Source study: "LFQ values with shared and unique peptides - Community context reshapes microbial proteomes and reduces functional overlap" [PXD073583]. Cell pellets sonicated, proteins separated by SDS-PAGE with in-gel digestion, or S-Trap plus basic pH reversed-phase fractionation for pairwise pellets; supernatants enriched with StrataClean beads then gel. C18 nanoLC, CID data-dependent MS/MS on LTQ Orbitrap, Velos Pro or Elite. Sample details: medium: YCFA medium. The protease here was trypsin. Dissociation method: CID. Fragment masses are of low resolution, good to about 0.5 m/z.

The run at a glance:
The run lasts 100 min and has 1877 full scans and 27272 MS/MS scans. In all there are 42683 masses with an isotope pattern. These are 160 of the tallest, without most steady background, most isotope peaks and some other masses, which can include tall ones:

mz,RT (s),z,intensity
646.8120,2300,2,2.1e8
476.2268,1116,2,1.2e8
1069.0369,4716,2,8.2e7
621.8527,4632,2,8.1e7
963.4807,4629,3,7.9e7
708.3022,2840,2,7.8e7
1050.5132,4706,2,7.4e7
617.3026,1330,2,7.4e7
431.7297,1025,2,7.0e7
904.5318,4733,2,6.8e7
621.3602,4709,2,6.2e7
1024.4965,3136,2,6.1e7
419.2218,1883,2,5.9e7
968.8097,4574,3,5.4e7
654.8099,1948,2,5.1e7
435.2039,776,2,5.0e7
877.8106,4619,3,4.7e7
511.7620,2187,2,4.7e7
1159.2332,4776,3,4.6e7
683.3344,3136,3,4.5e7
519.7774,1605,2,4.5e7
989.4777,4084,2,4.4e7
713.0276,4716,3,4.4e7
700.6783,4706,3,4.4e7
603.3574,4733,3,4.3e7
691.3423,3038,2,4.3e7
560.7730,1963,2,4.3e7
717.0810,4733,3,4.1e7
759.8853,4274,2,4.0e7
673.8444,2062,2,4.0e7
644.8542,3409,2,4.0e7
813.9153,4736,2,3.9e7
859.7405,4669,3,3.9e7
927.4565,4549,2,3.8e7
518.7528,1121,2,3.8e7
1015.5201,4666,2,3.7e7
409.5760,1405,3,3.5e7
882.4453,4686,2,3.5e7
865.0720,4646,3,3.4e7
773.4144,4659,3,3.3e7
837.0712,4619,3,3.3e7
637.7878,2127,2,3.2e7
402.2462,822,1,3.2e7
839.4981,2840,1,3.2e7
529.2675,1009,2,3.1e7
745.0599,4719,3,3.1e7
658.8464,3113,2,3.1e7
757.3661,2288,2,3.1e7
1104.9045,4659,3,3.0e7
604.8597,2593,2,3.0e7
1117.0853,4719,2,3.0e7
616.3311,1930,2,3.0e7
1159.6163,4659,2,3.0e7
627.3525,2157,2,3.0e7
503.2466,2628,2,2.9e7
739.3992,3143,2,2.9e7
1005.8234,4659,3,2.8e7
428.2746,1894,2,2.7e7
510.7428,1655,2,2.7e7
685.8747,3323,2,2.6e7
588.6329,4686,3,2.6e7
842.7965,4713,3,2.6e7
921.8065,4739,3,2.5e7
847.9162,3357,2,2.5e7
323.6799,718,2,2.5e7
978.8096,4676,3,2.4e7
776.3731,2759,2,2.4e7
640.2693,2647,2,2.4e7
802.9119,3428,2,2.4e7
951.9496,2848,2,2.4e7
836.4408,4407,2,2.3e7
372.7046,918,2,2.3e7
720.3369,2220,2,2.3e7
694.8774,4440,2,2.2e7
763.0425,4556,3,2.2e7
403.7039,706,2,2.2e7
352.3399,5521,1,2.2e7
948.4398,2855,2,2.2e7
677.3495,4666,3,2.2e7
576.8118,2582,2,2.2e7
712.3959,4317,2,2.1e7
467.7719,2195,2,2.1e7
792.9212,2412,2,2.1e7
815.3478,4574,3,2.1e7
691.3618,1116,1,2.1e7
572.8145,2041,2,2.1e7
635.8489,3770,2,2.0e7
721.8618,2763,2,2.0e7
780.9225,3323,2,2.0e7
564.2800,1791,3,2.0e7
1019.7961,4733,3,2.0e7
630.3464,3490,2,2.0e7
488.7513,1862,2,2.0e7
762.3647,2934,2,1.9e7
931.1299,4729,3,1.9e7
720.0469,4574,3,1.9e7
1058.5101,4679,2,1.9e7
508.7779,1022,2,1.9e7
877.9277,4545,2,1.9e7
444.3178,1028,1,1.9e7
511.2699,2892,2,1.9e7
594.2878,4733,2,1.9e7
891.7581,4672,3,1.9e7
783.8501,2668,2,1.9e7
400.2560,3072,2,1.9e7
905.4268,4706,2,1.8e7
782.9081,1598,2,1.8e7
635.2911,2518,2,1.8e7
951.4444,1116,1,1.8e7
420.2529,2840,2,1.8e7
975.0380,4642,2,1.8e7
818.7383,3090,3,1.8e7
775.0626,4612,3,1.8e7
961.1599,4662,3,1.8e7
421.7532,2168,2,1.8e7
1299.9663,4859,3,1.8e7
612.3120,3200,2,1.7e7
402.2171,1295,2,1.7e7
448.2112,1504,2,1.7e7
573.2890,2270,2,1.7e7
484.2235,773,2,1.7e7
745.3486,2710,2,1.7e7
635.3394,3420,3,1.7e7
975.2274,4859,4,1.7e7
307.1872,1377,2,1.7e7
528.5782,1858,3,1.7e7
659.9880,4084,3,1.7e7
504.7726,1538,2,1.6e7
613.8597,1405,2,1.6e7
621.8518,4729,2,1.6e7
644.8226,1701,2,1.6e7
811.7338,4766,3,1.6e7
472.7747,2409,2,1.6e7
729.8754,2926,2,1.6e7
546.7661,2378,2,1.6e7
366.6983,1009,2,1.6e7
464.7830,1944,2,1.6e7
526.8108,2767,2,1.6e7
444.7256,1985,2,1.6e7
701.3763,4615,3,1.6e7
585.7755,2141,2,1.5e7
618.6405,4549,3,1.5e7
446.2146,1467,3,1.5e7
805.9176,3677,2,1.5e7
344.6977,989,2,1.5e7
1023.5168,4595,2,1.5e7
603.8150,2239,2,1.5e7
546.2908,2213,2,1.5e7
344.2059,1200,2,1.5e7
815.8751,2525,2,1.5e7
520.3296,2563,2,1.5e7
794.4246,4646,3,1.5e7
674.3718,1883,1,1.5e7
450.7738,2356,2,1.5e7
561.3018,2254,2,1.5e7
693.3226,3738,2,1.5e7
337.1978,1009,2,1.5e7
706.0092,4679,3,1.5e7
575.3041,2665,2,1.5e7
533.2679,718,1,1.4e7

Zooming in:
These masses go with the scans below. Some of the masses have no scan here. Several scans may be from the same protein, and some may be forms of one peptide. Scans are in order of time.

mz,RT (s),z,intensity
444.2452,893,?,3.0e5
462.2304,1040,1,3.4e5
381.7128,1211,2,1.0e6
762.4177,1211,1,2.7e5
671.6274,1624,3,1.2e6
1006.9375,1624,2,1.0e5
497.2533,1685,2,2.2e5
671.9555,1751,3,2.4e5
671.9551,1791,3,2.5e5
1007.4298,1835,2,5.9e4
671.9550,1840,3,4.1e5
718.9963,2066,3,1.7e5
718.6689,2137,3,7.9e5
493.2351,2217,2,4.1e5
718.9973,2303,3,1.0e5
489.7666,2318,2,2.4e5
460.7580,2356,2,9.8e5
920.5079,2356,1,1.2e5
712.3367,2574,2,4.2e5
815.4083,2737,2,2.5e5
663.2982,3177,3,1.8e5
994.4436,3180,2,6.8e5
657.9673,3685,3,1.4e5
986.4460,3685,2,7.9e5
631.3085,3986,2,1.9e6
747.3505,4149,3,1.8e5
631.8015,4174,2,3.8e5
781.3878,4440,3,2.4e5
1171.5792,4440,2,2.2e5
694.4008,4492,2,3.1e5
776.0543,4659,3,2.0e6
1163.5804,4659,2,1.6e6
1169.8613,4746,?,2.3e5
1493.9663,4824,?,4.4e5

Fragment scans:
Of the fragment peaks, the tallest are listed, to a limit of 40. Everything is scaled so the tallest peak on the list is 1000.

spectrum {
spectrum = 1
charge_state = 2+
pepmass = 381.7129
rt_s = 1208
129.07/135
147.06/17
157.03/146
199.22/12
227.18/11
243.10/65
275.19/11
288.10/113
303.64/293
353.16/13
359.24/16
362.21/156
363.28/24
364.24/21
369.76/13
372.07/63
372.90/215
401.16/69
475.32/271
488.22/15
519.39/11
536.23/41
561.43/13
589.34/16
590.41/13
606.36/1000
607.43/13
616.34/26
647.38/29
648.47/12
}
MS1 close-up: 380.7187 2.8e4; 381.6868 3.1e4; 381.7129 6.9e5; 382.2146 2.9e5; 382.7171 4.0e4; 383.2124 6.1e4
Marked peaks: y1 = 147.06; y3 = 362.21; y4 = 475.32; y5 = 606.36; y5++ = 303.64; b2 = 157.03; b3 = 288.10; b4 = 401.16; b5 = 488.22; b6 = 616.34; a2 or y1-H2O = 129.07; parent-H2O++ = 372.90; y3 13C = 363.28; y5 13C = 607.43
Top candidate: GVMLSQK
Confidence: near certain, 99%
Source protein: Long-chain acyl-CoA synthetase (SAMN02745229_02182, A0A1M5ZE16, Butyrivibrio fibrisolvens)

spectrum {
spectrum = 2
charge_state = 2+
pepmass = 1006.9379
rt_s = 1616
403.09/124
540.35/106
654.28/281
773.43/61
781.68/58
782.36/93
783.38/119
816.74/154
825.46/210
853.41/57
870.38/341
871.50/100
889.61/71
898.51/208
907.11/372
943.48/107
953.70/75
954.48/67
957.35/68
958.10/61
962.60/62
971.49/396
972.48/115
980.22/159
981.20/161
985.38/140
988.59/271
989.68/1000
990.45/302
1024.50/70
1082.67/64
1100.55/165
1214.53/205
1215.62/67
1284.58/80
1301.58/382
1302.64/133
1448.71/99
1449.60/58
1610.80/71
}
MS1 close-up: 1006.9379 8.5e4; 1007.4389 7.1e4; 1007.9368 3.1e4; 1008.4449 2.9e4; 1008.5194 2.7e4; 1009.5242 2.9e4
Marked peaks: y3 = 403.09; y4 = 540.35; y5 = 654.28; y6 = 783.38; y7 = 870.38; y8 = 971.49; y9 = 1100.55; y10 = 1214.53; y11 = 1301.58; y12 = 1448.71; y14++ = 825.46; y15++ = 907.11; y16++ = 957.35; b14 = 1610.80; y7-NH3 = 853.41; y11-NH3 = 1284.58; b7-NH3 = 782.36; b9-H2O = 1024.50; y7 13C = 871.50; y8 13C = 972.48; y10 13C = 1215.62; y11 13C = 1302.64; y12 13C = 1449.60
Top candidate: VTYSNFSNETSENHNNR
Confidence: near certain, 99%
Source protein: Long-chain acyl-CoA synthetase (SAMN02745229_02182, A0A1M5ZE16, Butyrivibrio fibrisolvens)

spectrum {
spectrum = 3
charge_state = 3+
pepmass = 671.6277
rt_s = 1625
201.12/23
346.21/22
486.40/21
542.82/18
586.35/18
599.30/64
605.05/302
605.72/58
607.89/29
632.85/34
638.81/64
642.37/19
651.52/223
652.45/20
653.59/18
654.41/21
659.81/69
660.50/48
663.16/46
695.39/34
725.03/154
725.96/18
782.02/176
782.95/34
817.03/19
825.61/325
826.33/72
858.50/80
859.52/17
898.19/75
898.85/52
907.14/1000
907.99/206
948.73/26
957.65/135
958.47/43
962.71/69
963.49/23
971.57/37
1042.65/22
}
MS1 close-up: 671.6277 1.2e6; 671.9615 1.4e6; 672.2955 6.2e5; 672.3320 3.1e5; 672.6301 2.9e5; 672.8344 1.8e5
The same neutral mass as scan 2, in a different charge state and at about the same time. The peaks in common include that scan's y5, y8, y14++, y15++ and y16++.
Marked peaks: y5 = 654.41; y8 = 971.57; y8++ = 486.40; y10++ = 607.89; y11++ = 651.52; y12++ = 725.03; y13++ = 782.02; y14++ = 825.61; y15++ = 907.14; y15+++ = 605.05; y16++ = 957.65; y16+++ = 638.81; b2 = 201.12; b9 = 1042.65; b3-H2O = 346.21; b6-NH3 = 695.39
Top candidate: VTYSNFSNETSENHNNR
Confidence: near certain, 99%
Source protein: Long-chain acyl-CoA synthetase (SAMN02745229_02182, A0A1M5ZE16, Butyrivibrio fibrisolvens)

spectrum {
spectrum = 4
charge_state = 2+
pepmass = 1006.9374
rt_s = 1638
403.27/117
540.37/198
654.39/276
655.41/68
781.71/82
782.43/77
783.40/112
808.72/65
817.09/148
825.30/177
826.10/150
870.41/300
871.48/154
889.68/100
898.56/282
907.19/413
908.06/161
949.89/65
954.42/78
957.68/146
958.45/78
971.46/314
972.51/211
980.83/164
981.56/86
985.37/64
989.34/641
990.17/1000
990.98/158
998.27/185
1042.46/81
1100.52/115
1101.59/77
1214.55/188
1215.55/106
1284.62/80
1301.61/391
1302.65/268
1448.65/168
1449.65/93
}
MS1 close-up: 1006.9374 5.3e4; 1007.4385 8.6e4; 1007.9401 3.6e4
Same precursor as scan 2 and at about the same time. Shared peaks include scan 2's y8, y9, y10, y11, y12, y14++, y15++ and y16++.
Marked peaks: y3 = 403.27; y4 = 540.37; y5 = 654.39; y6 = 783.40; y7 = 870.41; y8 = 971.46; y9 = 1100.52; y10 = 1214.55; y11 = 1301.61; y12 = 1448.65; y14++ = 825.30; y15++ = 907.19; y16++ = 957.68; b9 = 1042.46; y8-NH3 = 954.42; y11-NH3 = 1284.62; b7-NH3 = 782.43; parent-H2O++ = 998.27; y5 13C = 655.41; y7 13C = 871.48; y8 13C = 972.51; y9 13C = 1101.59; y10 13C = 1215.55; y11 13C = 1302.65; y12 13C = 1449.65
Top candidate: VTYSNFSNETSENHNNR
Confidence: near certain, 99%
Source protein: Long-chain acyl-CoA synthetase (SAMN02745229_02182, A0A1M5ZE16, Butyrivibrio fibrisolvens)

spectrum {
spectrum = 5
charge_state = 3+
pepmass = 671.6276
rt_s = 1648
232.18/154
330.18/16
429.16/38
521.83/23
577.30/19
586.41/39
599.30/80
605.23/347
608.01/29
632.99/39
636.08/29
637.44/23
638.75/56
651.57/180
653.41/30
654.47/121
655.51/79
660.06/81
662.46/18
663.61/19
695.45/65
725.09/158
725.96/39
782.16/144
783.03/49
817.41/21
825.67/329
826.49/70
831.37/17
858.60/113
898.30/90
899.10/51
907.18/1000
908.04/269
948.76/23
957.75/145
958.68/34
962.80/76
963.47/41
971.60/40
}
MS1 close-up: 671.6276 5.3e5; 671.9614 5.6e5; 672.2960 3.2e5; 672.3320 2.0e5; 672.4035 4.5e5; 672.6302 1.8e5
The same neutral mass as scan 2, in a different charge state. Recurring here: scan 2's y5, y8, y14++, y15++ and y16++.
Marked peaks: y5 = 654.47; y8 = 971.60; y10++ = 608.01; y11++ = 651.57; y12++ = 725.09; y13++ = 782.16; y14++ = 825.67; y15++ = 907.18; y15+++ = 605.23; y16++ = 957.75; y5-NH3 = 637.44; b6-NH3 = 695.45; y15-H2O++ or y15-NH3++ = 898.30
Top candidate: VTYSNFSNETSENHNNR
Confidence: near certain, 99%
Source protein: Long-chain acyl-CoA synthetase (SAMN02745229_02182, A0A1M5ZE16, Butyrivibrio fibrisolvens)

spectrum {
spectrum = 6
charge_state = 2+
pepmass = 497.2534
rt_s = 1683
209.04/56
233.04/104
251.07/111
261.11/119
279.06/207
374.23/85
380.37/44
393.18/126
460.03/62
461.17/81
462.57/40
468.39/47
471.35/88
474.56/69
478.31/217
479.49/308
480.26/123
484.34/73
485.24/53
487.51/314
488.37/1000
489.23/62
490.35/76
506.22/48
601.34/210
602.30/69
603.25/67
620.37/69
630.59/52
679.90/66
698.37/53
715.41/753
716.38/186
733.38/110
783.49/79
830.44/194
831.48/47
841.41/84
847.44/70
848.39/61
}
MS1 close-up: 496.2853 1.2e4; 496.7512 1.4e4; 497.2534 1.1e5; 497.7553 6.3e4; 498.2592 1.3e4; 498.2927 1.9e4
Marked peaks: y3 = 374.23; y5 = 601.34; y6 = 715.41; y7 = 830.44; b2 = 279.06; b3 = 393.18; b4 = 506.22; b5 = 620.37; b6 = 733.38; b7 = 847.44; y4-NH3 = 471.35; y6-NH3 = 698.37; a2 = 251.07; b2-H2O or y2 = 261.11; y6 13C = 716.38; y7 13C = 831.48
Top candidate: YDNININK
Confidence: near certain, 99%
Source protein: ATP-binding cassette, subfamily B (SAMN02745229_00582, A0A1M5TP35, Butyrivibrio fibrisolvens)

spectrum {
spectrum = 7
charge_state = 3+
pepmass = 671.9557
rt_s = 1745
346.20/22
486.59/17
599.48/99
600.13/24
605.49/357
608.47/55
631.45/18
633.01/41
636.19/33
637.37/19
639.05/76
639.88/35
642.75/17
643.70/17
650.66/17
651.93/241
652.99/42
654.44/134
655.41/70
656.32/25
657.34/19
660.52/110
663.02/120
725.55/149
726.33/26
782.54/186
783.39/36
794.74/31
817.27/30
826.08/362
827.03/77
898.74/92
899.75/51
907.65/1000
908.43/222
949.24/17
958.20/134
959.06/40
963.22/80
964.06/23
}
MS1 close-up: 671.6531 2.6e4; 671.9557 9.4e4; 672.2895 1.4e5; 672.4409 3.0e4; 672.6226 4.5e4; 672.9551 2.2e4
Marked peaks: y5 = 654.44; y10++ = 608.47; y11++ = 651.93; y12++ = 725.55; y13++ = 782.54; y14++ = 826.08; y15++ = 907.65; y15+++ = 605.49; y16++ = 958.20; y16+++ = 639.05; b3-H2O = 346.20; y10-H2O++ or y15-H2O+++ = 599.48; y15-H2O++ or y15-NH3++ = 898.74; y5 13C = 655.41
Top candidate: VTYSNFSN[Deamidated]ETSENHNNR
Confidence: toss-up, 40%
Other candidates: VTYSNFSNETSENHNN[Deamidated]R (long shot, 15%); VTYSNFSNETSEN[Deamidated]HNNR (long shot, 15%); VTYSNFSNETSENHN[Deamidated]NR (long shot, 15%)
Positional isomers that this scan does not fully resolve.
Source protein: Long-chain acyl-CoA synthetase (SAMN02745229_02182, A0A1M5ZE16, Butyrivibrio fibrisolvens)

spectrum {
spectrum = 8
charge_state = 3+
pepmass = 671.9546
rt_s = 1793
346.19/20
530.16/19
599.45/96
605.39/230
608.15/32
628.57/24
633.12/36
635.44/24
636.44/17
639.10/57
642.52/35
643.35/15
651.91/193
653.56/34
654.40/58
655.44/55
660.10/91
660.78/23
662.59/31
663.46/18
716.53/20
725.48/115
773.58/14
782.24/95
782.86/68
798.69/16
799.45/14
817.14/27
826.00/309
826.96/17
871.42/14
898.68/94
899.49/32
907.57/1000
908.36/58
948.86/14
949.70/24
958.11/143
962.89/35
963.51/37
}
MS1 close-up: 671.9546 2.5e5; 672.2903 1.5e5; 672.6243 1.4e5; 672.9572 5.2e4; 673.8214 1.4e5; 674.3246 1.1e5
Marked peaks: y11++ = 651.91; y12++ = 725.48; y14++ = 826.00; y15++ = 907.57; y15+++ = 605.39; y16++ = 958.11; y16+++ = 639.10; b3-H2O = 346.19; y10-H2O++ or y15-H2O+++ = 599.45; y13++ or b7-NH3 = 782.24; y15-H2O++ or y15-NH3++ = 898.68
Top candidate: VTYSNFSNETSENHNN[Deamidated]R
Confidence: long shot, 30%
Other candidates: VTYSNFSNETSENHN[Deamidated]NR (long shot, 30%); VTYSNFSNETSEN[Deamidated]HNNR (long shot, 25%); VTYSNFSN[Deamidated]ETSENHNNR (long shot, 10%)
Positional isomers that this scan does not fully resolve.
Source protein: Long-chain acyl-CoA synthetase (SAMN02745229_02182, A0A1M5ZE16, Butyrivibrio fibrisolvens)

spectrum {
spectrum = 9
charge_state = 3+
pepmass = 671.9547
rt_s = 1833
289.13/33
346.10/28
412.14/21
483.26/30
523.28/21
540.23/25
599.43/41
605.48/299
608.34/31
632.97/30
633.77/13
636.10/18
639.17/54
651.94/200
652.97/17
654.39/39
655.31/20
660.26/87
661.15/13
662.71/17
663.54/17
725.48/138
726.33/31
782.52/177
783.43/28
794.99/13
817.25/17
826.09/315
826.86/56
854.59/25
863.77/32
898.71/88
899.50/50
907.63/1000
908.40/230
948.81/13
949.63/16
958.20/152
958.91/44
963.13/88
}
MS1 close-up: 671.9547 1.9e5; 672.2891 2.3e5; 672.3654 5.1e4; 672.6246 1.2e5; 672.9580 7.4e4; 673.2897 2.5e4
Against scan 3, the neutral mass is about 0.98 Da heavier. Shared peaks include that scan's y5, y10++, y11++, y12++, y14++, y15++, y15+++ and y16+++.
Marked peaks: y2 = 289.13; y4 = 540.23; y5 = 654.39; y10++ = 608.34; y11++ = 651.94; y12++ = 725.48; y13++ = 782.52; y14++ = 826.09; y15++ = 907.63; y15+++ = 605.48; y16++ = 958.20; y16+++ = 639.17; y4-NH3 = 523.28; y15-H2O++ = 898.71; b15-H2O++ = 854.59; y5 13C = 655.31
Top candidate: VTYSNFSN[Deamidated]ETSENHNNR
Confidence: toss-up, 60%
Other candidates: VTYSNFSNETSEN[Deamidated]HNNR (long shot, 25%); VTYSNFSNETSENHN[Deamidated]NR (long shot, 5%)
Positional isomers that this scan does not fully resolve.
Source protein: Long-chain acyl-CoA synthetase (SAMN02745229_02182, A0A1M5ZE16, Butyrivibrio fibrisolvens)

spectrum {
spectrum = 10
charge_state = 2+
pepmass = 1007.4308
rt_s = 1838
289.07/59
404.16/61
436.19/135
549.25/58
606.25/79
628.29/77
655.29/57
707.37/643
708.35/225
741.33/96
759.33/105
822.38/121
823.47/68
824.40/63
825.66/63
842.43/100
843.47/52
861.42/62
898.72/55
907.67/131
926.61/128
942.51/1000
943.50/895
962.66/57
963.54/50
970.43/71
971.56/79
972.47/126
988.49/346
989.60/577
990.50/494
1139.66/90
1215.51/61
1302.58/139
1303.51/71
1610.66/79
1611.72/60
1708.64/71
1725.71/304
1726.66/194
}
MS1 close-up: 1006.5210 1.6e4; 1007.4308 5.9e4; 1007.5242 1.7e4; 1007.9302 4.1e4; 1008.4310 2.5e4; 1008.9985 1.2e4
Marked peaks: y2 = 289.07; y3 = 404.16; y5 = 655.29; y8 = 972.47; y10 = 1215.51; y11 = 1302.58; y15++ = 907.67; b14 = 1610.66; b15 = 1725.71; b15-NH3 = 1708.64; y11 13C = 1303.51; b14 13C = 1611.72; b15 13C = 1726.66
Top candidate: VTYSNFSNETSENHN[Deamidated]NR
Confidence: very likely, 85%
Source protein: Long-chain acyl-CoA synthetase (SAMN02745229_02182, A0A1M5ZE16, Butyrivibrio fibrisolvens)

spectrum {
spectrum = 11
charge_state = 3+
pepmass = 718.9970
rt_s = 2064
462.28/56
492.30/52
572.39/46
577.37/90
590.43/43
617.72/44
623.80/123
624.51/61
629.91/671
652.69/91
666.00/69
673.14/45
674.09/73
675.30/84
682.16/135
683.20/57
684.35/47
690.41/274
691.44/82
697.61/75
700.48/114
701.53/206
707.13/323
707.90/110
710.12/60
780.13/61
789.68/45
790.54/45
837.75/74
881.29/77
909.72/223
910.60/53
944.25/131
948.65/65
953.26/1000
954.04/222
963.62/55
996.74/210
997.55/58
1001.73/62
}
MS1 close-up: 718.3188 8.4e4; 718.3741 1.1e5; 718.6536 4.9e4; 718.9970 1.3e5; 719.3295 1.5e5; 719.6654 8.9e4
Marked peaks: y4 = 462.28; y5 = 577.37; y6 = 690.41; y9 = 963.62; y12++ = 629.91; y15++ = 780.13; y18++ = 909.72; y19++ = 953.26; y20++ = 996.74; b19++ = 948.65; y6 13C = 691.44
Top candidate: YSSGSDVNSHSASSVIN[Deamidated]SDIK
Confidence: very likely, 95%
Source protein: Long-chain acyl-CoA synthetase (SAMN02745229_02182, A0A1M5ZE16, Butyrivibrio fibrisolvens)

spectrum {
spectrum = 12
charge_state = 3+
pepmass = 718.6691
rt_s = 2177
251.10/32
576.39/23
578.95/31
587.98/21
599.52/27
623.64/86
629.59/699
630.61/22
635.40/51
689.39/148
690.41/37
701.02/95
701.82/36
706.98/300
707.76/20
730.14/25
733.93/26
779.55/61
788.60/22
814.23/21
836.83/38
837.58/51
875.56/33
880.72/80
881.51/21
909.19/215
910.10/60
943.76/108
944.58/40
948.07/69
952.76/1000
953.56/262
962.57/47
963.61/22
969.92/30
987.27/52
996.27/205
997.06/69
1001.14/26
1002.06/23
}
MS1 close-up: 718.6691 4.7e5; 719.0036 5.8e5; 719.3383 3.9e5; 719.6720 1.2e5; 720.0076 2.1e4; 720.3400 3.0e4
Against scan 11, this peptide measures about 0.98 Da lighter. Recurring here: that scan's y12++, y19++ and y20++.
Marked peaks: y5 = 576.39; y6 = 689.39; y7 = 788.60; y8 = 875.56; y9 = 962.57; y12++ = 629.59; y14++ = 730.14; y15++ = 779.55; y17++ = 880.72; y18++ = 909.19; y19++ = 952.76; y20++ = 996.27; b2 = 251.10; b19++ = 948.07; y19-H2O++ = 943.76; y6 13C = 690.41; y9 13C = 963.61
Top candidate: YSSGSDVNSHSASSVINSDIK
Confidence: near certain, 99%
Source protein: Long-chain acyl-CoA synthetase (SAMN02745229_02182, A0A1M5ZE16, Butyrivibrio fibrisolvens)

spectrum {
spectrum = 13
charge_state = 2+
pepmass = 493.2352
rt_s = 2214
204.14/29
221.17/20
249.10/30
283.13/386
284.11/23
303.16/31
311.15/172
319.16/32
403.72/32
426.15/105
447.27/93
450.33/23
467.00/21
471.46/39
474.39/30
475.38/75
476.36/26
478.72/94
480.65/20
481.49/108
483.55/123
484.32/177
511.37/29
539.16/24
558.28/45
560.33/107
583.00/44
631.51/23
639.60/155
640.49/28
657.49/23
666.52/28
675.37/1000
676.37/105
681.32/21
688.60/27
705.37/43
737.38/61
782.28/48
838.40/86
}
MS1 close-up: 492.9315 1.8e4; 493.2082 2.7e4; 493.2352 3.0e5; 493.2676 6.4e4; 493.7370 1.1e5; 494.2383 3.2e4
Marked peaks: y2 = 204.14; y3 = 319.16; y4 = 447.27; y5 = 560.33; y6 = 675.37; y7 = 838.40; b2 = 311.15; b3 = 426.15; b4 = 539.16; b6 = 782.28; a2 = 283.13; parent-H2O++ = 484.32; y6 13C = 676.37
Top candidate: FYDIQDGK
Confidence: near certain, 99%
Source protein: ATP-binding cassette, subfamily B (SAMN02745229_00582, A0A1M5TP35, Butyrivibrio fibrisolvens)

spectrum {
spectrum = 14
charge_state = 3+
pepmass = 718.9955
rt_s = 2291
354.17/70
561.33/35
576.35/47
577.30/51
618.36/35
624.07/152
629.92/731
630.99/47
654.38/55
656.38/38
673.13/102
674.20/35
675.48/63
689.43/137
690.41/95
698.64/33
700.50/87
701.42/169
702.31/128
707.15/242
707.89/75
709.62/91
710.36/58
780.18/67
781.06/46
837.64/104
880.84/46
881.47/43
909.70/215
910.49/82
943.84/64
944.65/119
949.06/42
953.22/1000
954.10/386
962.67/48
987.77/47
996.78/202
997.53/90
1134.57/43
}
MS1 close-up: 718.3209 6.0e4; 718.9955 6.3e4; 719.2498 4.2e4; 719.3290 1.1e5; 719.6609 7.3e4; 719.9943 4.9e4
Same precursor as scan 11, but 4 min later. A modification may sit on another residue here, which would move the fragments between the two sites. The peaks in common include that scan's y15++, y18++, y19++ and y20++.
Marked peaks: y5 = 576.35; y6 = 689.43; y9 = 962.67; y13++ = 673.13; y15++ = 780.18; y16++ = 837.64; y17++ = 880.84; y18++ = 909.70; y19++ = 953.22; y20++ = 996.78
Top candidate: YSSGSDVN[Deamidated]SHSASSVINSDIK
Confidence: toss-up, 60%
Other candidates: YSSGSDVNSHSASSVIN[Deamidated]SDIK (long shot, 20%)
Positional isomers that this scan does not fully resolve.
Source protein: Long-chain acyl-CoA synthetase (SAMN02745229_02182, A0A1M5ZE16, Butyrivibrio fibrisolvens), if the peptide is right

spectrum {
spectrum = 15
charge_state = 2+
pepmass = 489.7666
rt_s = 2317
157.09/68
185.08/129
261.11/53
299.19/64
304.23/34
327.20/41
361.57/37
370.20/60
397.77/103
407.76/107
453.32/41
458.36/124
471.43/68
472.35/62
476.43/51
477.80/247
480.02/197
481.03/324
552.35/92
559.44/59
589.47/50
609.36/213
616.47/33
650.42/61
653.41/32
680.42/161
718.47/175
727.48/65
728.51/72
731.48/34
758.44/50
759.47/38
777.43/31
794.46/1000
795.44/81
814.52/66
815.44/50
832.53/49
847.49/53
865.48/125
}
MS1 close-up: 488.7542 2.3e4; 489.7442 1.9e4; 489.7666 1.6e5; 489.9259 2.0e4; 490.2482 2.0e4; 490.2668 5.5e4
Marked peaks: y5 = 609.36; y6 = 680.42; y7 = 794.46; y7++ = 397.77; y8 = 865.48; b2 = 185.08; b3 = 299.19; b4 = 370.20; b8 = 832.53; y4-H2O = 476.43; y7-NH3 = 777.43; y8-H2O = 847.49; b8-H2O = 814.52; a2 = 157.09; parent-H2O++ = 481.03; y7 13C = 795.44
Top candidate: LANADSFIK
Confidence: very likely, 95%
Source protein: ATP-binding cassette, subfamily B (SAMN02745229_00582, A0A1M5TP35, Butyrivibrio fibrisolvens)

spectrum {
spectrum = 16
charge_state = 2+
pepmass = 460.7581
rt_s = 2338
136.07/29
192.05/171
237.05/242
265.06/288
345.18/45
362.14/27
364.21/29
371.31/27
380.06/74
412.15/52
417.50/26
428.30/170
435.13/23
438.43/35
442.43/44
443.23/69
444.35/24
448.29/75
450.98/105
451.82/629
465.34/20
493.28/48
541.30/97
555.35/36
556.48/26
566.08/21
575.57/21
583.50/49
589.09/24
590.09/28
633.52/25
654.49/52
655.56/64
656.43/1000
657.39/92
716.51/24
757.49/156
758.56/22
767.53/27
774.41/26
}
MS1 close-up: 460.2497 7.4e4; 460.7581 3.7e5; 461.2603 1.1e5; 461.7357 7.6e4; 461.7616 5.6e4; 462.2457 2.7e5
Marked peaks: y4 = 428.30; y5 = 541.30; y6 = 656.43; y7 = 757.49; b2 = 265.06; b3 = 380.06; b4 = 493.28; b7 = 774.41; b3-H2O = 362.14; a2 = 237.05; parent-H2O++ = 451.82; y6 13C = 657.39; y7 13C = 758.56
Top candidate: YTDIPALK
Confidence: near certain, 99%
Source protein: Long-chain acyl-CoA synthetase (SAMN02745229_02182, A0A1M5ZE16, Butyrivibrio fibrisolvens)

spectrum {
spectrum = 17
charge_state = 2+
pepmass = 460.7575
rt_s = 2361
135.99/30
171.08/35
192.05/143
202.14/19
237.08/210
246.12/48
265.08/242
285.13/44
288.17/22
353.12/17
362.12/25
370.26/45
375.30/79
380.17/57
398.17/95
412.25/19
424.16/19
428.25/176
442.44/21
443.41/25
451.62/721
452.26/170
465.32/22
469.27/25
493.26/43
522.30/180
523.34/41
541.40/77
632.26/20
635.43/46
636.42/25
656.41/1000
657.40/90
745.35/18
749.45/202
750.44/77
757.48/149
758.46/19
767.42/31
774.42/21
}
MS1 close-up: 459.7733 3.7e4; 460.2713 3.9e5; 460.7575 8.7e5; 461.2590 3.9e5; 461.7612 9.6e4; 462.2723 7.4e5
The same precursor as scan 16 and at about the same time. Shared peaks include scan 16's b2, b3, b4, b7, y4, y5, y6 and y7.
Marked peaks: y4 = 428.25; y5 = 541.40; y6 = 656.41; y7 = 757.48; b2 = 265.08; b3 = 380.17; b4 = 493.26; b7 = 774.42; b3-H2O = 362.12; a2 = 237.08; a4 = 465.32; parent-H2O++ = 451.62; y6 13C = 657.40; y7 13C = 758.46
Top candidate: YTDIPALK
Confidence: near certain, 99%
Source protein: Long-chain acyl-CoA synthetase (SAMN02745229_02182, A0A1M5ZE16, Butyrivibrio fibrisolvens)

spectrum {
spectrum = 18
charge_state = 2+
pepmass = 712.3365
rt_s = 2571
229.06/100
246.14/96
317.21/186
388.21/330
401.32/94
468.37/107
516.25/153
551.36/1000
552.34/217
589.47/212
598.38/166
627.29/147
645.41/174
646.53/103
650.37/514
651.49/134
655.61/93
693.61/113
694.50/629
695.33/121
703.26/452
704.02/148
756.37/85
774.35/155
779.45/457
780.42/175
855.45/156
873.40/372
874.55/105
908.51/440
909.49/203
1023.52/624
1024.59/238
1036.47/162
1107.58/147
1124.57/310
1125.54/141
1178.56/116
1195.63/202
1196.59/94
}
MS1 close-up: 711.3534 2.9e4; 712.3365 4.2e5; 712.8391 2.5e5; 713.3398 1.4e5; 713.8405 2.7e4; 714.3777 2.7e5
Marked peaks: y2 = 246.14; y3 = 317.21; y4 = 388.21; y5 = 551.36; y6 = 650.37; y7 = 779.45; y8 = 908.51; y9 = 1023.52; y10 = 1124.57; y11 = 1195.63; y11++ = 598.38; b2 = 229.06; b4 = 401.32; b5 = 516.25; b6 = 645.41; b7 = 774.35; b8 = 873.40; b9 = 1036.47; b10 = 1107.58; b11 = 1178.56; y11-H2O++ = 589.47; b6-H2O = 627.29; b7-H2O = 756.37; b8-H2O = 855.45; parent-H2O++ = 703.26; y5 13C = 552.34; y6 13C = 651.49; y7 13C = 780.42; b8 13C = 874.55; y8 13C = 909.49; y9 13C = 1024.59; y10 13C = 1125.54; y11 13C = 1196.59
Top candidate: LDATDEEVYAAAR
Confidence: near certain, 99%
Source protein: ATP-binding cassette, subfamily B (SAMN02745229_00582, A0A1M5TP35, Butyrivibrio fibrisolvens)

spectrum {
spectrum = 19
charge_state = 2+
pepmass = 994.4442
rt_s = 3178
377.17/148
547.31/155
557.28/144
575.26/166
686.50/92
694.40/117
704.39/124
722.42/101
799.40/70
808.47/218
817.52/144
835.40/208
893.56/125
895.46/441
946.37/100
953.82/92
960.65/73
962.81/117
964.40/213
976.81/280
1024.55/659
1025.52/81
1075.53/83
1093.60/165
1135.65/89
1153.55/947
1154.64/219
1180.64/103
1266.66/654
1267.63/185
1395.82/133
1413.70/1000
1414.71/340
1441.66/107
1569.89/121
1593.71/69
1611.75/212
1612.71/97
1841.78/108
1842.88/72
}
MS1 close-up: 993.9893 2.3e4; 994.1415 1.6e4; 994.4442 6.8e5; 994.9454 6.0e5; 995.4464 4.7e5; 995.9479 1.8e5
Marked peaks: y3 = 377.17; y5 = 547.31; y6 = 694.40; y7 = 808.47; y8 = 895.46; y9 = 1024.55; y10 = 1153.55; y11 = 1266.66; y12 = 1413.70; y14 = 1569.89; y16++ = 893.56; b6 = 575.26; b7 = 722.42; b8 = 835.40; b9 = 964.40; b10 = 1093.60; b11 = 1180.64; b13 = 1441.66; b15 = 1611.75; b17 = 1841.78; b6-H2O = 557.28; b7-H2O = 704.39; b8-H2O = 817.52; b9-H2O = 946.37; b10-H2O = 1075.53; b15-H2O = 1593.71; y9 13C = 1025.52; y10 13C = 1154.64; y11 13C = 1267.63; y12 13C = 1414.71; b15 13C = 1612.71; b17 13C = 1842.88
Top candidate: SDSEGVFLEESNM[Oxidation]GLTEK
Confidence: near certain, 99%
Source protein: Long-chain acyl-CoA synthetase (SAMN02745229_02182, A0A1M5ZE16, Butyrivibrio fibrisolvens)

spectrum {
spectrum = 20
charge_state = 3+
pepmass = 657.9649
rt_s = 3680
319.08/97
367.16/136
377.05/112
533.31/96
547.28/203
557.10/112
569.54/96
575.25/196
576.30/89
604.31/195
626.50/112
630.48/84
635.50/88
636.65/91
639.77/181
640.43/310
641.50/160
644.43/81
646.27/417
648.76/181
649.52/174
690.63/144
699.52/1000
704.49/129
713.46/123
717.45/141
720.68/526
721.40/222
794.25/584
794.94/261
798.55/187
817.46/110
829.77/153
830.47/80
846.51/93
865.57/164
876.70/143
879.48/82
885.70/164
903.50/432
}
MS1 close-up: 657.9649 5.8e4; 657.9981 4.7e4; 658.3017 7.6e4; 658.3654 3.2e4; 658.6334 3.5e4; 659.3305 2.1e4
Relative to scan 19, this peptide measures about 16.00 Da lighter. Shared peaks include scan 19's b6 and y3. Moved by the same mass, divided by the ion's charge: scan 19's y8 to 879.48, y16++ to 885.70.
Marked peaks: y3 = 377.05; y8 = 879.48; y10++ = 569.54; y12++ = 699.52; y16++ = 885.70; b6 = 575.25; b13++ = 713.46; b15++ = 798.55; b8-H2O = 817.46; y5 or b10++ = 547.28; b6 13C = 576.30
Top candidate: SDSEGVFLEESNMGLTEK
Confidence: very likely, 90%
Source protein: Long-chain acyl-CoA synthetase (SAMN02745229_02182, A0A1M5ZE16, Butyrivibrio fibrisolvens)

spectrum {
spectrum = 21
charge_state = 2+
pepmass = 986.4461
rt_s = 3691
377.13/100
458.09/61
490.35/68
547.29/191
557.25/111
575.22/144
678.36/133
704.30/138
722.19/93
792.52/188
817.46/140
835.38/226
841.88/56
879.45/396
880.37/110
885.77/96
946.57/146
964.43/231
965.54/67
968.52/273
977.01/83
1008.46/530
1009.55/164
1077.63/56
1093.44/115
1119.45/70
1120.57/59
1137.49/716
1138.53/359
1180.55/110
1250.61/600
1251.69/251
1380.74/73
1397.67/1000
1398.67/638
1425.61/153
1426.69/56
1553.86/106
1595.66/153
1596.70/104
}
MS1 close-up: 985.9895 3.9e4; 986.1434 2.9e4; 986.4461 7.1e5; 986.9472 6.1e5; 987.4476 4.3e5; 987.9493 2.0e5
The same neutral mass as scan 20, at another charge and at about the same time. Recurring here: scan 20's b6, y3, y8 and y16++.
Marked peaks: y3 = 377.13; y4 = 490.35; y5 = 547.29; y6 = 678.36; y7 = 792.52; y8 = 879.45; y9 = 1008.46; y10 = 1137.49; y11 = 1250.61; y12 = 1397.67; y14 = 1553.86; y15++ = 841.88; y16++ = 885.77; b6 = 575.22; b7 = 722.19; b8 = 835.38; b9 = 964.43; b10 = 1093.44; b11 = 1180.55; b13 = 1425.61; b15 = 1595.66; y10-H2O = 1119.45; y12-NH3 = 1380.74; b5-H2O = 458.09; b6-H2O = 557.25; b7-H2O = 704.30; b8-H2O = 817.46; y8 13C = 880.37; b9 13C = 965.54; y9 13C = 1009.55; y10 13C = 1138.53; y11 13C = 1251.69; y12 13C = 1398.67; b13 13C = 1426.69; b15 13C = 1596.70
Top candidate: SDSEGVFLEESNMGLTEK
Confidence: near certain, 99%
Source protein: Long-chain acyl-CoA synthetase (SAMN02745229_02182, A0A1M5ZE16, Butyrivibrio fibrisolvens)

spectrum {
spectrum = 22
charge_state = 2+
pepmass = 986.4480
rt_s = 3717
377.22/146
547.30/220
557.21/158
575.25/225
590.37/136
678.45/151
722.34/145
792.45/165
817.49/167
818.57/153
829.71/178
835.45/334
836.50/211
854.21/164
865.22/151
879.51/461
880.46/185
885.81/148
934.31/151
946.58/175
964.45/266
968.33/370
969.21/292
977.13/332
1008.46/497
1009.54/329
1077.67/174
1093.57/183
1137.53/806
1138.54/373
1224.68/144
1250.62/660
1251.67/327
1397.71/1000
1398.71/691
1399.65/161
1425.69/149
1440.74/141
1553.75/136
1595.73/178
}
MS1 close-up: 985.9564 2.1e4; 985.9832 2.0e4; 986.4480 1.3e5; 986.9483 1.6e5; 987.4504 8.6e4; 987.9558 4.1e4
Same precursor as scan 21 and at about the same time. The peaks in common include scan 21's y6, y7, y8, y9, y10, y11, y12 and y14.
Marked peaks: y3 = 377.22; y5 = 547.30; y6 = 678.45; y7 = 792.45; y8 = 879.51; y9 = 1008.46; y10 = 1137.53; y11 = 1250.62; y12 = 1397.71; y14 = 1553.75; b6 = 575.25; b7 = 722.34; b8 = 835.45; b9 = 964.45; b10 = 1093.57; b13 = 1425.69; b15 = 1595.73; b6-H2O = 557.21; b8-H2O = 817.49; parent-H2O++ = 977.13; b8 13C = 836.50; y8 13C = 880.46; y9 13C = 1009.54; y10 13C = 1138.54; y11 13C = 1251.67; y12 13C = 1398.71
Top candidate: SDSEGVFLEESNMGLTEK
Confidence: near certain, 99%
Source protein: Long-chain acyl-CoA synthetase (SAMN02745229_02182, A0A1M5ZE16, Butyrivibrio fibrisolvens)

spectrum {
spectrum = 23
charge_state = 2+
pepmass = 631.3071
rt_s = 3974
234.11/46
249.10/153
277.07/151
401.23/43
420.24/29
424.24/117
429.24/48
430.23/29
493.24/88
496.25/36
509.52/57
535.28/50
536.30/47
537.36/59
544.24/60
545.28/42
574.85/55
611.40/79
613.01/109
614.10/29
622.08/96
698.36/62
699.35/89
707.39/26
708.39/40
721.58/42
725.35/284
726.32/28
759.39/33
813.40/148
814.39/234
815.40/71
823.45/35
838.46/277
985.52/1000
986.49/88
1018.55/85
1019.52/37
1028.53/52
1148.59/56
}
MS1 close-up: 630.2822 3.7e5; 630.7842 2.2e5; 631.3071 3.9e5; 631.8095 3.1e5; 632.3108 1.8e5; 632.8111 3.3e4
Marked peaks: y2 = 234.11; y4 = 496.25; y5 = 611.40; y6 = 725.35; y7 = 838.46; y8 = 985.52; y8++ = 493.24; y9 = 1148.59; y9++ = 574.85; b2 = 277.07; b3 = 424.24; b4 = 537.36; b8 = 1028.53; y6-H2O = 707.39; y6-NH3 = 708.39; a2 = 249.10; parent-H2O++ = 622.08; y6 13C = 726.32; y8 13C = 986.49
Top candidate: IYFLNDFDSK
Confidence: near certain, 99%
Source protein: Long-chain acyl-CoA synthetase (SAMN02745229_02182, A0A1M5ZE16, Butyrivibrio fibrisolvens)

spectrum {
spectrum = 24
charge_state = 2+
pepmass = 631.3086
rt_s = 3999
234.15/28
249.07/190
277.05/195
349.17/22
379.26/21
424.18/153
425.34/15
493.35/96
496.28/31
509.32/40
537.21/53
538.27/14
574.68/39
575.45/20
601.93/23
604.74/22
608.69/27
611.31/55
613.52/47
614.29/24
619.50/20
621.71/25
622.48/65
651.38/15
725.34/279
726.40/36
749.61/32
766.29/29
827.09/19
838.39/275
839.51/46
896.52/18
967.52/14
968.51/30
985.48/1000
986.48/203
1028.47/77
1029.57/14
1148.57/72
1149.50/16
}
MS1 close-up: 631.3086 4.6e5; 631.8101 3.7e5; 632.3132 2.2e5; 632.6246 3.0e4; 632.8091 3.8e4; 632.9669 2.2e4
Same precursor as scan 23 and at about the same time. Shared peaks include scan 23's y4, y5, y6, y7, y8, y8++, y9 and y9++.
Marked peaks: y2 = 234.15; y3 = 349.17; y4 = 496.28; y5 = 611.31; y6 = 725.34; y7 = 838.39; y8 = 985.48; y8++ = 493.35; y9 = 1148.57; y9++ = 574.68; b2 = 277.05; b3 = 424.18; b4 = 537.21; b5 = 651.38; b6 = 766.29; b8 = 1028.47; y8-H2O = 967.52; y8-NH3 = 968.51; a2 = 249.07; a4 = 509.32; parent-H2O++ = 622.48; b3 13C = 425.34; b4 13C = 538.27; y6 13C = 726.40; y7 13C = 839.51; y8 13C = 986.48; b8 13C = 1029.57; y9 13C = 1149.50
Top candidate: IYFLNDFDSK
Confidence: near certain, 99%
Source protein: Long-chain acyl-CoA synthetase (SAMN02745229_02182, A0A1M5ZE16, Butyrivibrio fibrisolvens)

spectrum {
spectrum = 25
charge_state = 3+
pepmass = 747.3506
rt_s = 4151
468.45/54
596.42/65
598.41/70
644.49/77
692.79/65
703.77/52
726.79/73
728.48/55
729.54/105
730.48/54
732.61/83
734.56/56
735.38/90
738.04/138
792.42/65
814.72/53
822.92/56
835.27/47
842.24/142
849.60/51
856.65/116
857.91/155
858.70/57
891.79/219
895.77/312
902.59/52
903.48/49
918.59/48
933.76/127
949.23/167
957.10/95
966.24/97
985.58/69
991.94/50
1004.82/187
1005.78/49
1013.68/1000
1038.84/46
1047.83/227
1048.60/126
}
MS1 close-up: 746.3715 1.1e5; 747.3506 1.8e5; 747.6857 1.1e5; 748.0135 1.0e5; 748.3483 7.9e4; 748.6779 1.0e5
Marked peaks: y4 = 468.45; y5 = 596.42; y7 = 856.65; y8 = 985.58; y14++ = 891.79; y15++ = 949.23; y16++ = 1013.68; b7 = 849.60; b13++ = 822.92; b16++ = 966.24; b17++ = 1047.83; b16-H2O++ = 957.10
Top candidate: TIEDFDKYNEELFQSAYK
Confidence: near certain, 99%
Source protein: ATP-binding cassette, subfamily B (SAMN02745229_00582, A0A1M5TP35, Butyrivibrio fibrisolvens)

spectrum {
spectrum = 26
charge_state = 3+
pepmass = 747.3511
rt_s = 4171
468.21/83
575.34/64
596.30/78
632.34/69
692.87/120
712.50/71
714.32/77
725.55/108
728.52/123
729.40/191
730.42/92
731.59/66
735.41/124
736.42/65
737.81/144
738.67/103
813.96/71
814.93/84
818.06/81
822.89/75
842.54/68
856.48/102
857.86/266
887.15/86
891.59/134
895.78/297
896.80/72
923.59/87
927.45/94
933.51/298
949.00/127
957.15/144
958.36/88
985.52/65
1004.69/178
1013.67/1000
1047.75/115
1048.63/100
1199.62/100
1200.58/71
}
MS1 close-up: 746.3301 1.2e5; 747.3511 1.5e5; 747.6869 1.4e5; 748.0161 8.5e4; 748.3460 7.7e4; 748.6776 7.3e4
The same precursor as scan 25 and at about the same time. Shared peaks include that scan's b17++, y4, y5, y7, y8, y14++, y15++ and y16++.
Marked peaks: y4 = 468.21; y5 = 596.30; y7 = 856.48; y8 = 985.52; y13++ = 818.06; y14++ = 891.59; y15++ = 949.00; y16++ = 1013.67; b11++ = 692.87; b13++ = 822.89; b14++ = 887.15; b17++ = 1047.75; y16-H2O++ = 1004.69; b13-H2O++ = 813.96; b16-H2O++ = 957.15
Top candidate: TIEDFDKYNEELFQSAYK
Confidence: near certain, 99%
Source protein: ATP-binding cassette, subfamily B (SAMN02745229_00582, A0A1M5TP35, Butyrivibrio fibrisolvens)

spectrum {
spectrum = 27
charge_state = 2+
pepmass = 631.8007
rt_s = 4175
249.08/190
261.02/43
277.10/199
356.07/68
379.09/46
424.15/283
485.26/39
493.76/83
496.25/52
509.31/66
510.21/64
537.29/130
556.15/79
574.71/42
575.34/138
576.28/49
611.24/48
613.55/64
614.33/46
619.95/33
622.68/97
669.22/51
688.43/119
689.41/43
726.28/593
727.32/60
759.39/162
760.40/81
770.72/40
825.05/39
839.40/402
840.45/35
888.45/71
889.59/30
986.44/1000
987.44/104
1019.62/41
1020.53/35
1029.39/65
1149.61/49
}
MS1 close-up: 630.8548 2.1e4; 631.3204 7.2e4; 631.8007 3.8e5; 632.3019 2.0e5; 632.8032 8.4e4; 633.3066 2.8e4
Against scan 24, the neutral mass is about 0.98 Da heavier. The peaks in common include scan 24's b2, b3, b4, y4, y5 and y8++.
Marked peaks: y4 = 496.25; y5 = 611.24; y6 = 726.28; y7 = 839.40; y8 = 986.44; y8++ = 493.76; y9 = 1149.61; y9++ = 575.34; b2 = 277.10; b3 = 424.15; b4 = 537.29; b8 = 1029.39; a2 = 249.08; a4 = 509.31; parent-H2O++ = 622.68; y6 13C = 727.32; y7 13C = 840.45; y8 13C = 987.44
Top candidate: IYFLN[Deamidated]DFDSK
Confidence: near certain, 99%
Source protein: Long-chain acyl-CoA synthetase (SAMN02745229_02182, A0A1M5ZE16, Butyrivibrio fibrisolvens)

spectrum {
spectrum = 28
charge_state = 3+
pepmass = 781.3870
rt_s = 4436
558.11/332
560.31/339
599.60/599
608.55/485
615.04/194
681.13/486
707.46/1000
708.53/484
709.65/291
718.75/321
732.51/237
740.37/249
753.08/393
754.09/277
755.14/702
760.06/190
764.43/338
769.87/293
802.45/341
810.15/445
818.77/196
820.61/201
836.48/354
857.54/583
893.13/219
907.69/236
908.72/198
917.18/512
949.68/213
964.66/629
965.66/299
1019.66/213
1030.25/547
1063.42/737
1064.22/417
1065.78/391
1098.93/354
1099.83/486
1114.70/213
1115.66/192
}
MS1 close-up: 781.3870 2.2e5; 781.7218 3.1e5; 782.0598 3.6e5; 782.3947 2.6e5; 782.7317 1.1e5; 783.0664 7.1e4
Marked peaks: y5 = 560.31; y6 = 707.46; y7 = 820.61; y8 = 907.69; y9 = 964.66; y11++ = 615.04; b7 = 740.37; b10 = 1114.70; b10++ = 558.11; b11++ = 608.55; b13++ = 718.75; b15++ = 818.77; b19++ = 1063.42; b20++ = 1098.93; b12-H2O++ = 681.13; b14-H2O++ = 753.08; y6 13C = 708.53; y9 13C = 965.66
Top candidate: WTAGPNIM[Oxidation]QVTYGSLFENVAK
Confidence: very likely, 90%
Source protein: Long-chain acyl-CoA synthetase (SAMN02745229_02182, A0A1M5ZE16, Butyrivibrio fibrisolvens)

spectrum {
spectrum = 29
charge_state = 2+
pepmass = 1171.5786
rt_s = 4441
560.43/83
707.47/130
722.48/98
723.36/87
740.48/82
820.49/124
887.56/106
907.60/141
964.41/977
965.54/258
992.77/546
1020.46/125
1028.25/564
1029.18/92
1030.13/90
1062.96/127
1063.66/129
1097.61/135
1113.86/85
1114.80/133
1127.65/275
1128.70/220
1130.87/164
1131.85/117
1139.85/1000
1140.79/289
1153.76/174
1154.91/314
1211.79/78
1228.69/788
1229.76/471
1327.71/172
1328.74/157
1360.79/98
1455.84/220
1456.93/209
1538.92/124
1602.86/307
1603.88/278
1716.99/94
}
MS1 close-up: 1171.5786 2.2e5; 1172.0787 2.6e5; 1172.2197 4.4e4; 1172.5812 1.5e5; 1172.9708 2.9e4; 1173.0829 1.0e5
The same neutral mass as scan 28, in a different charge state and at about the same time. The peaks in common include that scan's b7, y5, y6, y7 and y8.
Marked peaks: y5 = 560.43; y6 = 707.47; y7 = 820.49; y8 = 907.60; y10 = 1127.65; y11 = 1228.69; y12 = 1327.71; y13 = 1455.84; y14 = 1602.86; y18++ = 992.77; y19++ = 1028.25; b7 = 740.48; b8 = 887.56; y11-NH3 = 1211.79; b7-H2O = 722.48; b10-NH3 = 1097.61; b12-H2O = 1360.79; y9 or y17++ = 964.41; y10 13C = 1128.70; y11 13C = 1229.76; y12 13C = 1328.74; y13 13C = 1456.93; y14 13C = 1603.88
Top candidate: WTAGPNIM[Oxidation]QVTYGSLFENVAK
Confidence: near certain, 99%
Source protein: Long-chain acyl-CoA synthetase (SAMN02745229_02182, A0A1M5ZE16, Butyrivibrio fibrisolvens)

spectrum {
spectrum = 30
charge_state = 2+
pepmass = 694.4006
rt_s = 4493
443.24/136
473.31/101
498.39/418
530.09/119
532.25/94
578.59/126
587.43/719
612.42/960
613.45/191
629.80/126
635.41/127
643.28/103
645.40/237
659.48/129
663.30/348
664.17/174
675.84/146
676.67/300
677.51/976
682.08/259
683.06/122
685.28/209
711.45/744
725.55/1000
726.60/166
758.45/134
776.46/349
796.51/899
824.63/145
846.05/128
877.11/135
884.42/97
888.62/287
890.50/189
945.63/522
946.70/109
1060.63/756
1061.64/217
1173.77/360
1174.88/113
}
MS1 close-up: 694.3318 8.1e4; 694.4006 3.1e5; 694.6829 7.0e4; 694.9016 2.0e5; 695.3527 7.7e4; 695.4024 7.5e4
Marked peaks: y4 = 498.39; y5 = 612.42; y6 = 725.55; y7 = 888.62; y8 = 945.63; y8++ = 473.31; y9 = 1060.63; y10 = 1173.77; y10++ = 587.43; b4 = 443.24; b6 = 663.30; b7 = 776.46; b8 = 890.50; b6-H2O = 645.40; b7-H2O = 758.45; parent-H2O++ = 685.28; y5 13C = 613.45; b6 13C = 664.17; y6 13C = 726.60; y8 13C = 946.70; y9 13C = 1061.64; y10 13C = 1174.88
Top candidate: TLIDGYINPLLR
Confidence: near certain, 99%
Source protein: ATP-binding cassette, subfamily B (SAMN02745229_00582, A0A1M5TP35, Butyrivibrio fibrisolvens)

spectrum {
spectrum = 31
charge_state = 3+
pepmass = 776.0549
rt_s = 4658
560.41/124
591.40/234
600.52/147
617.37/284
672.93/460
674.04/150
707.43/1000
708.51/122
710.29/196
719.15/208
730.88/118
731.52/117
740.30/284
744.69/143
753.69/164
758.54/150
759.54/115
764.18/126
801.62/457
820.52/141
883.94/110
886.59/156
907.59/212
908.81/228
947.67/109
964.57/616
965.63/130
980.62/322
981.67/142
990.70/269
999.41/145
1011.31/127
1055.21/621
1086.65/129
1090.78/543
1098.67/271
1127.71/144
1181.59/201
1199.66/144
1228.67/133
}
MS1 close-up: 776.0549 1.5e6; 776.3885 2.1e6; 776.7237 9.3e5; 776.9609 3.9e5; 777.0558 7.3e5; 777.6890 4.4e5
Relative to scan 28, this peptide measures about 16.00 Da lighter. Recurring here: that scan's b7, y5, y6, y7 and y9. Shifted by that mass, divided by the ion's charge: scan 28's b10 to 1098.67, b11++ to 600.52, b13++ to 710.29, b19++ to 1055.21, b20++ to 1090.78.
Marked peaks: y5 = 560.41; y6 = 707.43; y7 = 820.52; y9 = 964.57; y10 = 1127.71; y11 = 1228.67; b7 = 740.30; b9 = 999.41; b10 = 1098.67; b11 = 1199.66; b11++ = 600.52; b13++ = 710.29; b16++ = 883.94; b19++ = 1055.21; b20++ = 1090.78; b11-H2O = 1181.59; b11-H2O++ = 591.40; b12-H2O++ = 672.93; b15-H2O++ = 801.62; y8 or y16++ = 907.59; y6 13C = 708.51; y9 13C = 965.63
Top candidate: WTAGPNIMQVTYGSLFENVAK
Confidence: very likely, 90%
Source protein: Long-chain acyl-CoA synthetase (SAMN02745229_02182, A0A1M5ZE16, Butyrivibrio fibrisolvens)

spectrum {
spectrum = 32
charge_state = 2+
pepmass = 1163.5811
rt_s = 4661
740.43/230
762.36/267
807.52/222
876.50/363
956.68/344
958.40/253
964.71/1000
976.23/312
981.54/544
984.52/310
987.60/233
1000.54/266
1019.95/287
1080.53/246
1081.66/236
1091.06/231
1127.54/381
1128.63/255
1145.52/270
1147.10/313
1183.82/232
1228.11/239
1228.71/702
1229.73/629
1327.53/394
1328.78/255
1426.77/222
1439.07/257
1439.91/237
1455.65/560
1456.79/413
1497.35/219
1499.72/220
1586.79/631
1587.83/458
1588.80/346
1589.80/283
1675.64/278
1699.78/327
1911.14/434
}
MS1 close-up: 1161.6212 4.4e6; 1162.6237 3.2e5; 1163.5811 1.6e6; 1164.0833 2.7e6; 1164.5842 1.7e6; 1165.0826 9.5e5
Same neutral mass as scan 31, in a different charge state and at about the same time. Recurring here: scan 31's b7, y9, y10 and y11.
Marked peaks: y9 = 964.71; y10 = 1127.54; y11 = 1228.71; y12 = 1327.53; y13 = 1455.65; y14 = 1586.79; y15 = 1699.78; y17 = 1911.14; y18++ = 984.52; y19++ = 1019.95; b7 = 740.43; b9-H2O = 981.54; b10-H2O = 1080.53; y10 13C = 1128.63; y11 13C = 1229.73; y13 13C = 1456.79; y14 13C = 1587.83
Top candidate: WTAGPNIMQVTYGSLFENVAK
Confidence: near certain, 99%
Source protein: Long-chain acyl-CoA synthetase (SAMN02745229_02182, A0A1M5ZE16, Butyrivibrio fibrisolvens)

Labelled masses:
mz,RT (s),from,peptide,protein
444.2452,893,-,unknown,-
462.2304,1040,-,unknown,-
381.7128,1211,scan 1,GVMLSQK,Long-chain acyl-CoA synthetase (A0A1M5ZE16)
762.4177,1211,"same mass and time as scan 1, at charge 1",GVMLSQK,Long-chain acyl-CoA synthetase (A0A1M5ZE16)
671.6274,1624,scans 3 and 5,VTYSNFSNETSENHNNR,Long-chain acyl-CoA synthetase (A0A1M5ZE16)
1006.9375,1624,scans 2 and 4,VTYSNFSNETSENHNNR,Long-chain acyl-CoA synthetase (A0A1M5ZE16)
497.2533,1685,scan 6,YDNININK,"ATP-binding cassette, subfamily B (A0A1M5TP35)"
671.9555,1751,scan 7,VTYSNFSN[Deamidated]ETSENHNNR (site uncertain),Long-chain acyl-CoA synthetase (A0A1M5ZE16)
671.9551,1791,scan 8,VTYSNFSNETSENHNN[Deamidated]R (site uncertain),Long-chain acyl-CoA synthetase (A0A1M5ZE16)
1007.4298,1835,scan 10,VTYSNFSNETSENHN[Deamidated]NR,Long-chain acyl-CoA synthetase (A0A1M5ZE16)
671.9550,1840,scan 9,VTYSNFSN[Deamidated]ETSENHNNR (site uncertain),Long-chain acyl-CoA synthetase (A0A1M5ZE16)
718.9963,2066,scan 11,YSSGSDVNSHSASSVIN[Deamidated]SDIK,Long-chain acyl-CoA synthetase (A0A1M5ZE16)
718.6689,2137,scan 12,YSSGSDVNSHSASSVINSDIK,Long-chain acyl-CoA synthetase (A0A1M5ZE16)
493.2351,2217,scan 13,FYDIQDGK,"ATP-binding cassette, subfamily B (A0A1M5TP35)"
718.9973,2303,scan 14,YSSGSDVN[Deamidated]SHSASSVINSDIK (uncertain),"Long-chain acyl-CoA synthetase (A0A1M5ZE16), if the peptide is right"
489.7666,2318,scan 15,LANADSFIK,"ATP-binding cassette, subfamily B (A0A1M5TP35)"
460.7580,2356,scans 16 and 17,YTDIPALK,Long-chain acyl-CoA synthetase (A0A1M5ZE16)
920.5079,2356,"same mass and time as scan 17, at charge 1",YTDIPALK,Long-chain acyl-CoA synthetase (A0A1M5ZE16)
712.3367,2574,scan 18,LDATDEEVYAAAR,"ATP-binding cassette, subfamily B (A0A1M5TP35)"
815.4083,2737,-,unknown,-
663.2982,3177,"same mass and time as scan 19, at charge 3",SDSEGVFLEESNM[Oxidation]GLTEK,Long-chain acyl-CoA synthetase (A0A1M5ZE16)
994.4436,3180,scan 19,SDSEGVFLEESNM[Oxidation]GLTEK,Long-chain acyl-CoA synthetase (A0A1M5ZE16)
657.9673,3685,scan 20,SDSEGVFLEESNMGLTEK,Long-chain acyl-CoA synthetase (A0A1M5ZE16)
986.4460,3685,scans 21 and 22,SDSEGVFLEESNMGLTEK,Long-chain acyl-CoA synthetase (A0A1M5ZE16)
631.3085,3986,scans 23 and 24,IYFLNDFDSK,Long-chain acyl-CoA synthetase (A0A1M5ZE16)
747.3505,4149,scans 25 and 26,TIEDFDKYNEELFQSAYK,"ATP-binding cassette, subfamily B (A0A1M5TP35)"
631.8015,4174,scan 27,IYFLN[Deamidated]DFDSK,Long-chain acyl-CoA synthetase (A0A1M5ZE16)
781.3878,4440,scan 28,WTAGPNIM[Oxidation]QVTYGSLFENVAK,Long-chain acyl-CoA synthetase (A0A1M5ZE16)
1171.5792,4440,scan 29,WTAGPNIM[Oxidation]QVTYGSLFENVAK,Long-chain acyl-CoA synthetase (A0A1M5ZE16)
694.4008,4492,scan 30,TLIDGYINPLLR,"ATP-binding cassette, subfamily B (A0A1M5TP35)"
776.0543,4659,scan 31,WTAGPNIMQVTYGSLFENVAK,Long-chain acyl-CoA synthetase (A0A1M5ZE16)
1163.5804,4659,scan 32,WTAGPNIMQVTYGSLFENVAK,Long-chain acyl-CoA synthetase (A0A1M5ZE16)
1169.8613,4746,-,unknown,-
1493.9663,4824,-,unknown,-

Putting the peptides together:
- Scans 1, 2, 3, 4, 5, 7, 8, 9, 10, 11, 12, 16, 17, 19, 20, 21, 22, 23, 24, 27, 28, 29, 31 and 32: 7 peptides of Long-chain acyl-CoA synthetase (SAMN02745229_02182, A0A1M5ZE16, Butyrivibrio fibrisolvens). These scans cover residues 15-43, 101-118, 129-138, 158-178, 183-199 and 239-245 of its 570 residues. Scan 14 may belong here too.
- Scans 6, 13, 15, 18, 25, 26 and 30: 6 peptides of ATP-binding cassette, subfamily B (SAMN02745229_00582, A0A1M5TP35, Butyrivibrio fibrisolvens). These scans cover residues 70-81, 256-273, 474-481, 484-491 and 524-545 of its 665 residues.